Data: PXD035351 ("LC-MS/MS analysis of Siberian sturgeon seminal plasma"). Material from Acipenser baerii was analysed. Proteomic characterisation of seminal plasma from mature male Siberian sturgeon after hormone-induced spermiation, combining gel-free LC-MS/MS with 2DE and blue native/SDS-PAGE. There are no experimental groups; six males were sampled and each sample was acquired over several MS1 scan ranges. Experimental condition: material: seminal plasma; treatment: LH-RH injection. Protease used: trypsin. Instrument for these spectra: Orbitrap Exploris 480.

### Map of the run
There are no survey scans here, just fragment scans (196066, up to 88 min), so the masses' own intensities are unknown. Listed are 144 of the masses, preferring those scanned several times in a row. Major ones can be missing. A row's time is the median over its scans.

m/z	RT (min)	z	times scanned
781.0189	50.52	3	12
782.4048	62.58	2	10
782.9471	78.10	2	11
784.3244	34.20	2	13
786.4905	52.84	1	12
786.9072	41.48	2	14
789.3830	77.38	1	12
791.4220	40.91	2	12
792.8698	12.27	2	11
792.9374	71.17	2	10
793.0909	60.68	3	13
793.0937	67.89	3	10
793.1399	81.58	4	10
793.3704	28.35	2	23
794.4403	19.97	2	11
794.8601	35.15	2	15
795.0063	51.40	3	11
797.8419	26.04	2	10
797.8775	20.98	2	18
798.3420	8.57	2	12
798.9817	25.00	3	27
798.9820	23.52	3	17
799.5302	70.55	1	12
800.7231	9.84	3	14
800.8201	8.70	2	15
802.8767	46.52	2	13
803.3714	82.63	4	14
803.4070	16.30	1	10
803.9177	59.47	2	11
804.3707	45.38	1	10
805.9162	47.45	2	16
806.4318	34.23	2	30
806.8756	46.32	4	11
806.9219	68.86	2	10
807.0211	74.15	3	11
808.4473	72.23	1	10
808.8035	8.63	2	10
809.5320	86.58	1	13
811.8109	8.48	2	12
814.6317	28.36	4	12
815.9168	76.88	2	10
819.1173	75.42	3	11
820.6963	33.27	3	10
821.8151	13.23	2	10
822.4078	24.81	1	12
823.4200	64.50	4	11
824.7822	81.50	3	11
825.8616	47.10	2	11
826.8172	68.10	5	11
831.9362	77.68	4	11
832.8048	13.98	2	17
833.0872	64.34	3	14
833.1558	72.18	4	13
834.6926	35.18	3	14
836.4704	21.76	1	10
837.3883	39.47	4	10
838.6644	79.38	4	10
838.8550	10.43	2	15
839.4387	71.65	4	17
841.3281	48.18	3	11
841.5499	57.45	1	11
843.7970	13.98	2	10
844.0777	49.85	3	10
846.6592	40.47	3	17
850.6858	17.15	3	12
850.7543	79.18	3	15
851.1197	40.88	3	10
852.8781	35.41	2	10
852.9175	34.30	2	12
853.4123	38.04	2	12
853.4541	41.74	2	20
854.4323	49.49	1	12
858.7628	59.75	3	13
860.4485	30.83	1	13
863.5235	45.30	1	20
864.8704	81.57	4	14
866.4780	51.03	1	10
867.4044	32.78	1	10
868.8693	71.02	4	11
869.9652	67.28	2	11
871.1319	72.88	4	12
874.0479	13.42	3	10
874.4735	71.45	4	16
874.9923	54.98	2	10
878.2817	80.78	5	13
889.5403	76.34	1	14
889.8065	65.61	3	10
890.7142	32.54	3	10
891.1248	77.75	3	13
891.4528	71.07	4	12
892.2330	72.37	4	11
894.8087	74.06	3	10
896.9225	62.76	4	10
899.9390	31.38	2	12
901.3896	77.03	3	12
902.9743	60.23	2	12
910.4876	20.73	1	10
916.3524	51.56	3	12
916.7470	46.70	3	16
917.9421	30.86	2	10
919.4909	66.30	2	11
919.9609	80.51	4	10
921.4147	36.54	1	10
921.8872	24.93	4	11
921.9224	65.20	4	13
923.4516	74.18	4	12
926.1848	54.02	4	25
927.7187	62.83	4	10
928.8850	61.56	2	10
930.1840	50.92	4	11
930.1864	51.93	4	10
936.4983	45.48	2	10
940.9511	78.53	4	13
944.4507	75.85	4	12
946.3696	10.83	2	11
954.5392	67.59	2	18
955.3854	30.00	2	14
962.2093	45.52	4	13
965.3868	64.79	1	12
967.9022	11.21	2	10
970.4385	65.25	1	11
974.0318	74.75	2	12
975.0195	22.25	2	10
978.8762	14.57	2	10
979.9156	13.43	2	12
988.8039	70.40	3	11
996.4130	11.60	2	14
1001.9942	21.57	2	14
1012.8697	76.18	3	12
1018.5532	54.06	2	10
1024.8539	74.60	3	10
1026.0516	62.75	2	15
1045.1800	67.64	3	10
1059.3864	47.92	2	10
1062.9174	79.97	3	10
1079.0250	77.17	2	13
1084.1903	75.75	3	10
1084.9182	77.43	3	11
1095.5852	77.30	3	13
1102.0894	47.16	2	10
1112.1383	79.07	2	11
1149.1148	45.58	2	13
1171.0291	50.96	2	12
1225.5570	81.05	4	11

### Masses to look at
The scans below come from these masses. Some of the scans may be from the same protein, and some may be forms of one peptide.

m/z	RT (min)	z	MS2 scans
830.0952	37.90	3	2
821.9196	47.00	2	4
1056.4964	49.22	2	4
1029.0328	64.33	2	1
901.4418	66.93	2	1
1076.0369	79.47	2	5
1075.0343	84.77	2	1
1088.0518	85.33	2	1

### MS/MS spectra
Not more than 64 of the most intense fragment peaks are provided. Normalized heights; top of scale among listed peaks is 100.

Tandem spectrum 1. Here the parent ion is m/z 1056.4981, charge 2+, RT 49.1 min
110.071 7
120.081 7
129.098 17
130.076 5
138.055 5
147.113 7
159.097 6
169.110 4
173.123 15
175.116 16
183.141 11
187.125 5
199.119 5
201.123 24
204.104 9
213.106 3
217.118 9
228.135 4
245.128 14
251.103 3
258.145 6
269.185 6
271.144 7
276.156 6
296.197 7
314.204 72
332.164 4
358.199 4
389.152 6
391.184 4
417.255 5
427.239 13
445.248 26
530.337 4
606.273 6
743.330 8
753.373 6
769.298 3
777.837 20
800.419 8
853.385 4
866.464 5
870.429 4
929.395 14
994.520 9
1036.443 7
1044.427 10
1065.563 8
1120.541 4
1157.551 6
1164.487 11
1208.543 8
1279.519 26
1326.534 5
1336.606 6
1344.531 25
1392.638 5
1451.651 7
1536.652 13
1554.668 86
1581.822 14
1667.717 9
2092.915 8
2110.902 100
Labelled peaks: 147.113 [y1 +K]; 276.156 [y2 +E]; 391.184 [y3 +N(deam)]; 606.273 [y5 +SQ]; 743.330 [y6 +H]; 929.395 [y8 +GE]; 1044.427 [y9 +D]; 1344.531 [y13]; 1554.668 [y15 +PI]; 777.837 [y15++]; 201.123 [b2 +SI]; 314.204 [b3 +I]; 445.248 [b4 +M]; 258.145 [y2-H2O]; 1536.652 [y15-H2O]; 296.197 [b3-H2O]; 427.239 [b4-H2O]; 417.255 [a4]; 228.135 [int(IGG)]; 110.071 [immonium H]
Match: SIIMLPIGGADDGEHSQN(deam)EK
Probability correct: 98%
Protein: Beta-Ala-His dipeptidase (EOD39_5333, A0A444UEL7, Acipenser ruthenus)

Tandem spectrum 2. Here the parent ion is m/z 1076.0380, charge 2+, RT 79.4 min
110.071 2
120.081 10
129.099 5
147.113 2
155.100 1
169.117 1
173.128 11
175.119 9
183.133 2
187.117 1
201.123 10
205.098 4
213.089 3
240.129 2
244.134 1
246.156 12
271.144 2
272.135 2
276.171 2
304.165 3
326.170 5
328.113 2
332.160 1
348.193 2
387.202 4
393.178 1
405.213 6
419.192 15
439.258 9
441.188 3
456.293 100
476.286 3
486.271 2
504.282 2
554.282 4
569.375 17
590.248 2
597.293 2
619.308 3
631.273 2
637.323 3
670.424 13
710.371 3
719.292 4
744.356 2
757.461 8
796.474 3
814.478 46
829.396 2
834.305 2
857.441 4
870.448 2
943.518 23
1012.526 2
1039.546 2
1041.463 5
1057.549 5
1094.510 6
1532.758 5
Labelled peaks: 175.119 [y1 +R]; 246.156 [y2 +A]; 456.293 [y4 +PI]; 569.375 [y5 +I]; 670.424 [y6 +T]; 757.461 [y7 +S]; 814.478 [y8 +G]; 943.518 [y9 +E]; 201.123 [b2 +TV]; 348.193 [b3 +F]; 405.213 [b4 +G]; 504.282 [b5 +V]; 619.308 [b6 +D]; 1057.549 [b10]; 796.474 [y8-H2O]; 387.202 [b4-H2O]; 486.271 [b5-H2O]; 1039.546 [b10-H2O]; 173.128 [a2]; 476.286 [a5]; 205.098 [int(FG)]; 304.165 [int(VFG)]; 326.170 [int(PDL)]; 328.113 [int(DPD)]; 419.192 [int(FGVD)]; 439.258 [int(PDLI)]; 120.081 [immonium F]
Match: TVFGVDPDLIC(mmts)EGSTIPIAR picked at isotope +2
Probability correct: 99%
Protein: Beta-Ala-His dipeptidase (EOD39_5333, A0A444UEL7, Acipenser ruthenus)

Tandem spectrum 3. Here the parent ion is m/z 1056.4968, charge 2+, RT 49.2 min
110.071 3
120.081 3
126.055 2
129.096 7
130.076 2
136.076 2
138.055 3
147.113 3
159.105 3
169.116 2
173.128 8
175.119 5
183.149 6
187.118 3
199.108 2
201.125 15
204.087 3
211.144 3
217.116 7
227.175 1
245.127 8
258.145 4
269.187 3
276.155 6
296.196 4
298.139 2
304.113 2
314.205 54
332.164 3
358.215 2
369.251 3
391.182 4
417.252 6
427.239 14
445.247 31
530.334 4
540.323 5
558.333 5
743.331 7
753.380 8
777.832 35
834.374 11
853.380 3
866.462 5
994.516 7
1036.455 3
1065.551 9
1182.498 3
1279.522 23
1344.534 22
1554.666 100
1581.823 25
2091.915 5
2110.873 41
Same precursor as scan 1 and at about the same time. Recurring here: scan 1's b4, y1, y2, y3, y6, y13, y15 and y15++.
Labelled peaks: 147.113 [y1 +K]; 276.155 [y2 +E]; 391.182 [y3 +N(deam)]; 743.331 [y6 +HSQ]; 1344.534 [y13]; 1554.666 [y15 +PI]; 777.832 [y15++]; 834.374 [y16++ +L]; 201.125 [b2 +SI]; 314.205 [b3 +I]; 445.247 [b4 +M]; 558.333 [b5 +L]; 258.145 [y2-H2O]; 296.196 [b3-H2O]; 427.239 [b4-H2O]; 540.323 [b5-H2O]; 173.128 [a2]; 417.252 [a4]; 530.334 [a5]; 183.149 [int(LP-CO)]; 211.144 [int(LP)]; 227.175 [int(II)]; 358.215 [int(IIM)]; 110.071 [immonium H]
Match: SIIMLPIGGADDGEHSQN(deam)EK
Probability correct: 90%
Protein: Beta-Ala-His dipeptidase (EOD39_5333, A0A444UEL7, Acipenser ruthenus)

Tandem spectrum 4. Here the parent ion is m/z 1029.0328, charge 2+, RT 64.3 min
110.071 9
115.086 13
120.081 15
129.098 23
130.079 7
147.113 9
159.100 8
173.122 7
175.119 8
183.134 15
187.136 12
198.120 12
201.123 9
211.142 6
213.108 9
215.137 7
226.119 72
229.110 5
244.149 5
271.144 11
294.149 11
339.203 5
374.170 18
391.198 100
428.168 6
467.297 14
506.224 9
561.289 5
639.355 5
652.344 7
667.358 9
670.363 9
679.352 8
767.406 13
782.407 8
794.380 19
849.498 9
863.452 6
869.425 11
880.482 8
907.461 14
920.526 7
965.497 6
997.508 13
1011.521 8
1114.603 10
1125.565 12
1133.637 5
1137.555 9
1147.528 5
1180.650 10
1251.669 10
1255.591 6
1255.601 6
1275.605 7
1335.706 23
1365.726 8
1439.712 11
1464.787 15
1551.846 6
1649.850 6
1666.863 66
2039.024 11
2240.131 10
Labelled peaks: 294.149 [y2 +QF]; 391.198 [y3 +P]; 506.224 [y4 +D]; 863.452 [y16++]; 201.123 [b2 +VT]; 670.363 [b7]; 1180.650 [b11]; 1251.669 [b12 +A]; 1365.726 [b13 +N]; 1464.787 [b14 +V]; 1551.846 [b15 +S]; 1666.863 [b16 +D]; 374.170 [y3-NH3]; 652.344 [b7-H2O]; 767.406 [b15-H2O++]; 1649.850 [b16-NH3]; 339.203 [int(PIGA)]; 467.297 [int(PIGAK)]; 667.358 [int(PWVANV)]; 120.081 [immonium F]
Match: VTMPIGAKPWVANVSDPQF
Probability correct: 99%
Protein: Beta-Ala-His dipeptidase (EOD39_5333, A0A444UEL7, Acipenser ruthenus)

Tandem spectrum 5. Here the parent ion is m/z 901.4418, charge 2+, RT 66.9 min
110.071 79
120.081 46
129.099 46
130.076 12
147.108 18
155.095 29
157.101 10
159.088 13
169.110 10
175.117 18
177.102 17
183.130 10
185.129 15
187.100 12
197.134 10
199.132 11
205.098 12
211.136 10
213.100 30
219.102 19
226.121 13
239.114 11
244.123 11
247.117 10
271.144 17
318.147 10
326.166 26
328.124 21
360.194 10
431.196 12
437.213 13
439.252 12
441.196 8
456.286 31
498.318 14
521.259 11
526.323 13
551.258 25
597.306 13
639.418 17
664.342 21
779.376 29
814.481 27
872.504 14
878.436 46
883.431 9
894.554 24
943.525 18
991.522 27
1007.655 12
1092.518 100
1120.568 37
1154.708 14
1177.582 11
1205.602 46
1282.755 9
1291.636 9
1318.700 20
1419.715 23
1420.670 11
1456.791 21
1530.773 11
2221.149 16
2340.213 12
Labelled peaks: 175.117 [y1 +R]; 456.286 [y4 +PIA]; 814.481 [y8]; 943.525 [y9 +E]; 1092.518 [y10 +C(mmts)]; 1205.602 [y11 +I]; 1318.700 [y12 +L]; 1530.773 [y14 +PD]; 439.252 [int(PDLI)]; 441.196 [int(DPDL)]
Match: GVDPDLIC(mmts)EGSTIPIAR
Probability correct: 99%
Protein: Beta-Ala-His dipeptidase (EOD39_5333, A0A444UEL7, Acipenser ruthenus)

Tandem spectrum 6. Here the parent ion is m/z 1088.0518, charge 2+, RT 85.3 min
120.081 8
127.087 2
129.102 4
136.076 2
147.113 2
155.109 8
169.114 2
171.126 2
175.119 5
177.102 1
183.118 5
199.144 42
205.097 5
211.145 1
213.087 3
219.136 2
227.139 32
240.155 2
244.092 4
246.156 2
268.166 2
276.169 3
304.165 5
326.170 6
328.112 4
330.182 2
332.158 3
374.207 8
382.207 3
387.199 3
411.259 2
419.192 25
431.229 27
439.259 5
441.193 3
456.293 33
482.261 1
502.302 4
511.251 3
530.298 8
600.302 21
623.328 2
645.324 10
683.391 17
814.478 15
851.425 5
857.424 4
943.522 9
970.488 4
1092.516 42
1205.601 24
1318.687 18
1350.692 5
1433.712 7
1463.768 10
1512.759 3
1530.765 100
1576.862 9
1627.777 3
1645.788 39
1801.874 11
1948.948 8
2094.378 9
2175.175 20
Relative to scan 5, this peptide measures about 373.22 Da heavier. Shared peaks include scan 5's y1, y4, y8, y9, y10, y11, y12 and y14.
Labelled peaks: 175.119 [y1 +R]; 246.156 [y2 +A]; 456.293 [y4 +PI]; 814.478 [y8]; 943.522 [y9 +E]; 1092.516 [y10 +C(mmts)]; 1205.601 [y11 +I]; 1318.687 [y12 +L]; 1433.712 [y13 +D]; 1530.765 [y14 +P]; 1645.788 [y15 +D]; 1801.874 [y17 +GV]; 1948.948 [y18 +F]; 227.139 [b2 +(+26)-TV]; 374.207 [b3 +F]; 431.229 [b4 +G]; 530.298 [b5 +V]; 645.324 [b6 +D]; 970.488 [b9 +PDL]; 1512.759 [y14-H2O]; 1627.777 [y15-H2O]; 199.144 [a2]; 502.302 [a5]; 177.102 [int(FG-CO)]; 205.097 [int(FG)]; 211.145 [int(IP)]; 213.087 [int(DP)]; 304.165 [int(VFG)]; 326.170 [int(PDL)]; 328.112 [int(DPD)]; 419.192 [int(FGVD)]; 120.081 [immonium F]
Match: (+26)-TVFGVDPDLIC(mmts)EGSTIPIAR
Probability correct: 85%
Protein: Beta-Ala-His dipeptidase (EOD39_5333, A0A444UEL7, Acipenser ruthenus)

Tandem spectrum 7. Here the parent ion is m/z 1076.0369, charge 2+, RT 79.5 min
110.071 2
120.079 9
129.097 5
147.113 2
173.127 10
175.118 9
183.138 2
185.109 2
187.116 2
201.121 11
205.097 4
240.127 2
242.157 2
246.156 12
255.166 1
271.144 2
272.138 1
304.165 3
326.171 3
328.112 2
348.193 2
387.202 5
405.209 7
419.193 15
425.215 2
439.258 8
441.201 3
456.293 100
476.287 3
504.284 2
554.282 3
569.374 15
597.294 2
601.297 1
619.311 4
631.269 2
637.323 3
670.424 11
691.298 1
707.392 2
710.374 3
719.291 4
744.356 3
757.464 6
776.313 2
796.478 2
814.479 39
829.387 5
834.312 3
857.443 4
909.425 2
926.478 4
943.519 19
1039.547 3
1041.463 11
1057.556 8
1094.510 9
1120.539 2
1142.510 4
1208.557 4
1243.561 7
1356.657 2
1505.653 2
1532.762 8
Against scan 6, this peptide measures about 24.03 Da lighter. The peaks in common include scan 6's y1, y2, y4, y8 and y9.
Labelled peaks: 175.118 [y1 +R]; 246.156 [y2 +A]; 456.293 [y4 +PI]; 569.374 [y5 +I]; 670.424 [y6 +T]; 757.464 [y7 +S]; 814.479 [y8 +G]; 943.519 [y9 +E]; 1094.510 [y10 +C(triox)]; 1532.762 [y14]; 201.121 [b2 +TV]; 348.193 [b3 +F]; 405.209 [b4 +G]; 504.284 [b5 +V]; 619.311 [b6 +D]; 1057.556 [b10]; 1208.557 [b11 +C(triox)]; 439.258 [y4-NH3]; 796.478 [y8-H2O]; 387.202 [b4-H2O]; 601.297 [b6-H2O]; 926.478 [b9-H2O]; 1039.547 [b10-H2O]; 173.127 [a2]; 476.287 [a5]; 205.097 [int(FG)]; 304.165 [int(VFG)]; 326.171 [int(PDL)]; 328.112 [int(DPD)]; 419.193 [int(FGVD)]; 441.201 [int(DPDL)]; 719.291 [int(PDLIC(triox)E)]; 120.079 [immonium F]
Match: TVFGVDPDLIC(triox)EGSTIPIAR
Probability correct: 90%
Protein: Beta-Ala-His dipeptidase (EOD39_5333, A0A444UEL7, Acipenser ruthenus)

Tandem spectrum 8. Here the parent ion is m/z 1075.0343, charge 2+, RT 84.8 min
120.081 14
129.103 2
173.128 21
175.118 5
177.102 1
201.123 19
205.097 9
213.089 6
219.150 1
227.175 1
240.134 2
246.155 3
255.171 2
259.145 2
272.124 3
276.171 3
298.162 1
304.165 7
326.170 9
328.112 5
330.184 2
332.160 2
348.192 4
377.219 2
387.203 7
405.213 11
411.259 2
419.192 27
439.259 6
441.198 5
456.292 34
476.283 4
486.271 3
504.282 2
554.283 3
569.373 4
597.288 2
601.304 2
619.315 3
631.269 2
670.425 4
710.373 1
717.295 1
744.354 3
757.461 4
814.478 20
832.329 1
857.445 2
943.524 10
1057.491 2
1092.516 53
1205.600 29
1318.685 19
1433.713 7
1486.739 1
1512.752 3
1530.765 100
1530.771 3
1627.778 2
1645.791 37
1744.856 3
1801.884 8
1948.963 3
Against scan 7, the neutral mass is about 2.01 Da lighter. The peaks in common include scan 7's y1, y2, y4, y5, y6, y7, y8 and y9. Shifted by that mass: scan 7's y10 to 1092.516, y14 to 1530.765.
Labelled peaks: 175.118 [y1 +R]; 246.155 [y2 +A]; 456.292 [y4 +PI]; 569.373 [y5 +I]; 670.425 [y6 +T]; 757.461 [y7 +S]; 814.478 [y8 +G]; 943.524 [y9 +E]; 1092.516 [y10 +C(mmts)]; 1205.600 [y11 +I]; 1318.685 [y12 +L]; 1433.713 [y13 +D]; 1530.765 [y14 +P]; 1645.791 [y15 +D]; 1744.856 [y16 +V]; 1801.884 [y17 +G]; 1948.963 [y18 +F]; 201.123 [b2 +TV]; 348.192 [b3 +F]; 405.213 [b4 +G]; 504.282 [b5 +V]; 619.315 [b6 +D]; 1512.752 [y14-H2O]; 1627.778 [y15-H2O]; 330.184 [b3-H2O]; 387.203 [b4-H2O]; 486.271 [b5-H2O]; 173.128 [a2]; 377.219 [a4]; 177.102 [int(FG-CO)]; 205.097 [int(FG)]; 227.175 [int(LI)]; 272.124 [int(GVD)]; 304.165 [int(VFG)]; 326.170 [int(PDL)]; 328.112 [int(DPD)]; 419.192 [int(FGVD)]; 441.198 [int(DPDL)]; 717.295 [int(PDLIC(mmts)E)]; 120.081 [immonium F]
Match: TVFGVDPDLIC(mmts)EGSTIPIAR
Probability correct: 99%
Protein: Beta-Ala-His dipeptidase (EOD39_5333, A0A444UEL7, Acipenser ruthenus)

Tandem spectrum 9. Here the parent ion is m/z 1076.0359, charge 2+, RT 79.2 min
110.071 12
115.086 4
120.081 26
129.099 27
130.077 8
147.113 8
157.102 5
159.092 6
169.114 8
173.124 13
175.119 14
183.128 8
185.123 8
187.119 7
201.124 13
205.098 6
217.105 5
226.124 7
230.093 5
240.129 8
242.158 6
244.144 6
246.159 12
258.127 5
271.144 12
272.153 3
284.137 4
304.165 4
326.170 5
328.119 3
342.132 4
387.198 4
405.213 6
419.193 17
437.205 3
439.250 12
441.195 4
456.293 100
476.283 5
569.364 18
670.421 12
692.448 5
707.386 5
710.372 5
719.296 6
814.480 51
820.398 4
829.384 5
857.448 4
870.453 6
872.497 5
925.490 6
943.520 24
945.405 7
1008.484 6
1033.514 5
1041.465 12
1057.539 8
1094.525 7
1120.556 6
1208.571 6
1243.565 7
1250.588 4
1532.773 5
Same precursor as scan 7 and at about the same time. Recurring here: that scan's y1, y2, y4, y6, y8, y9, y10 and y14.
Labelled peaks: 175.119 [y1 +R]; 246.159 [y2 +A]; 456.293 [y4 +PI]; 670.421 [y6 +TI]; 814.480 [y8 +GS]; 943.520 [y9 +E]; 1094.525 [y10 +C(triox)]; 1532.773 [y14]; 201.124 [b2 +TV]; 405.213 [b4 +FG]; 1057.539 [b10]; 1208.571 [b11 +C(triox)]; 387.198 [b4-H2O]; 205.098 [int(FG)]; 304.165 [int(VFG)]; 326.170 [int(PDL)]; 419.193 [int(FGVD)]; 719.296 [int(PDLIC(triox)E)]; 120.081 [immonium F]
Match: TVFGVDPDLIC(triox)EGSTIPIAR
Probability correct: 90%
Protein: Beta-Ala-His dipeptidase (EOD39_5333, A0A444UEL7, Acipenser ruthenus)

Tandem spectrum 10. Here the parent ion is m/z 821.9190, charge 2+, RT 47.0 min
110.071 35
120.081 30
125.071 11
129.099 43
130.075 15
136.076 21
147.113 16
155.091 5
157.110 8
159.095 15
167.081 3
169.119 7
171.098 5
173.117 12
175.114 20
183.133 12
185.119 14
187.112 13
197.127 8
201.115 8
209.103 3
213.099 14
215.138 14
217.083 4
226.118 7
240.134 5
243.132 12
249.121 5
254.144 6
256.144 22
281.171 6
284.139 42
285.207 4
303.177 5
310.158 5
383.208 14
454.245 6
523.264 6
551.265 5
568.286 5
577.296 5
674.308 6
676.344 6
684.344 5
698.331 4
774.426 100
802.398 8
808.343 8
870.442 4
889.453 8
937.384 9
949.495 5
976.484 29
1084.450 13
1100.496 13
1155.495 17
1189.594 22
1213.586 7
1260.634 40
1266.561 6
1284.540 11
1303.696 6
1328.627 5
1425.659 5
Labelled peaks: 303.177 [y3 +AGR]; 774.426 [y7]; 889.453 [y8 +D]; 976.484 [y9 +S]; 1189.594 [y11 +NV]; 1260.634 [y12 +A]; 284.139 [b2 +PW]; 383.208 [b3 +V]; 454.245 [b4 +A]; 568.286 [b5 +N]; 551.265 [b5-NH3]; 256.144 [a2]; 226.118 [int(PQ)]; 120.081 [immonium F]
Match: PWVANVSDPQFVAGR
Probability correct: 99%
Protein: Beta-Ala-His dipeptidase (EOD39_5333, A0A444UEL7, Acipenser ruthenus)

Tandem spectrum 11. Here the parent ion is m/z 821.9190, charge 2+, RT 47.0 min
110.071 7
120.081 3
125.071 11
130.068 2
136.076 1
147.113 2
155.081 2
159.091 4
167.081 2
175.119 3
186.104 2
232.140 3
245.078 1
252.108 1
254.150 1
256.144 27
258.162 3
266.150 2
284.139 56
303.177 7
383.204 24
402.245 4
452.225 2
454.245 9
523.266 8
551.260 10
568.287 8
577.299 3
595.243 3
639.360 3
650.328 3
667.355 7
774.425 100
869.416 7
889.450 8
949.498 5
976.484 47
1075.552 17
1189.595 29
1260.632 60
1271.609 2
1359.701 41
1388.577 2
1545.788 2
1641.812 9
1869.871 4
The same precursor as scan 10 and at about the same time. Recurring here: that scan's b4, b5, y3, y7, y8, y9, y11 and y12.
Labelled peaks: 175.119 [y1 +R]; 232.140 [y2 +G]; 303.177 [y3 +A]; 402.245 [y4 +V]; 774.425 [y7 +PQF]; 889.450 [y8 +D]; 976.484 [y9 +S]; 1075.552 [y10 +V]; 1189.595 [y11 +N]; 1260.632 [y12 +A]; 1359.701 [y13 +V]; 1545.788 [y14 +W]; 284.139 [b2 +PW]; 383.204 [b3 +V]; 454.245 [b4 +A]; 568.287 [b5 +N]; 667.355 [b6 +V]; 869.416 [b8 +SD]; 551.260 [b5-NH3]; 650.328 [b6-NH3]; 256.144 [a2]; 639.360 [a6]; 120.081 [immonium F]; 159.091 [immonium W]
Match: PWVANVSDPQFVAGR
Probability correct: 99%
Protein: Beta-Ala-His dipeptidase (EOD39_5333, A0A444UEL7, Acipenser ruthenus)

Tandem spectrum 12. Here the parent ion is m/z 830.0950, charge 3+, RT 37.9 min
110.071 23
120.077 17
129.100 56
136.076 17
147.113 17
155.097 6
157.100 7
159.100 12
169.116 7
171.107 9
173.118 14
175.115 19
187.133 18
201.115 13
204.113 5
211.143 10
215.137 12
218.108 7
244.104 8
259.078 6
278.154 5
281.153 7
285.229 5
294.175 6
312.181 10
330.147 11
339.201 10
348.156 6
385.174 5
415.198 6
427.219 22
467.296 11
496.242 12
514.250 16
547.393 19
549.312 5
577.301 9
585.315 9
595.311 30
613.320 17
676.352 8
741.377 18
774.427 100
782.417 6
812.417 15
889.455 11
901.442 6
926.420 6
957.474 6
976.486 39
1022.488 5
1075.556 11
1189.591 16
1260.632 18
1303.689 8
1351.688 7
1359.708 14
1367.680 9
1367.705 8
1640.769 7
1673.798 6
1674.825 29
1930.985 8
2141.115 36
Against scan 10, this peptide measures about 845.44 Da heavier. The peaks in common include that scan's y7, y8, y9, y11 and y12.
Labelled peaks: 549.312 [y5]; 774.427 [y7 +PQ]; 889.455 [y8 +D]; 976.486 [y9 +S]; 1075.556 [y10 +V]; 1189.591 [y11 +N]; 595.311 [y11++]; 1260.632 [y12 +A]; 1359.708 [y13 +V]; 1674.825 [y15 +PW(diox)]; 1930.985 [y18 +GAK]; 2141.115 [y20 +PI]; 348.156 [b3 +VTM(ox)]; 957.474 [y18-NH3++]; 330.147 [b3-H2O]; 339.201 [int(PIGA)]; 415.198 [int(PW(diox)V)]; 467.296 [int(PIGAK)]
Match: VTM(ox)PIGAKPW(diox)VANVSDPQFVAGR
Probability correct: 85%
Protein: Beta-Ala-His dipeptidase (EOD39_5333, A0A444UEL7, Acipenser ruthenus)

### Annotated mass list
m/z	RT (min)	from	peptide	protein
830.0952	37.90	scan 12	VTM(ox)PIGAKPW(diox)VANVSDPQFVAGR	Beta-Ala-His dipeptidase (A0A444UEL7)
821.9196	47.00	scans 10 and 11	PWVANVSDPQFVAGR	Beta-Ala-His dipeptidase (A0A444UEL7)
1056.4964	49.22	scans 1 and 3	SIIMLPIGGADDGEHSQN(deam)EK	Beta-Ala-His dipeptidase (A0A444UEL7)
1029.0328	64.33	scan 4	VTMPIGAKPWVANVSDPQF	Beta-Ala-His dipeptidase (A0A444UEL7)
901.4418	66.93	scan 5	GVDPDLIC(mmts)EGSTIPIAR	Beta-Ala-His dipeptidase (A0A444UEL7)
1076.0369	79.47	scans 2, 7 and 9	TVFGVDPDLIC(mmts)EGSTIPIAR picked at isotope +2	Beta-Ala-His dipeptidase (A0A444UEL7)
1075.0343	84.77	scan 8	TVFGVDPDLIC(mmts)EGSTIPIAR	Beta-Ala-His dipeptidase (A0A444UEL7)
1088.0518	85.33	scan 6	(+26)-TVFGVDPDLIC(mmts)EGSTIPIAR	Beta-Ala-His dipeptidase (A0A444UEL7)

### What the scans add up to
- Scans 1, 2, 3, 4, 5, 6, 7, 8, 9, 10, 11 and 12: 6 peptides of Beta-Ala-His dipeptidase (EOD39_5333, A0A444UEL7, Acipenser ruthenus). These scans cover residues 378-400, 405-424 and 433-452 of its 478 residues.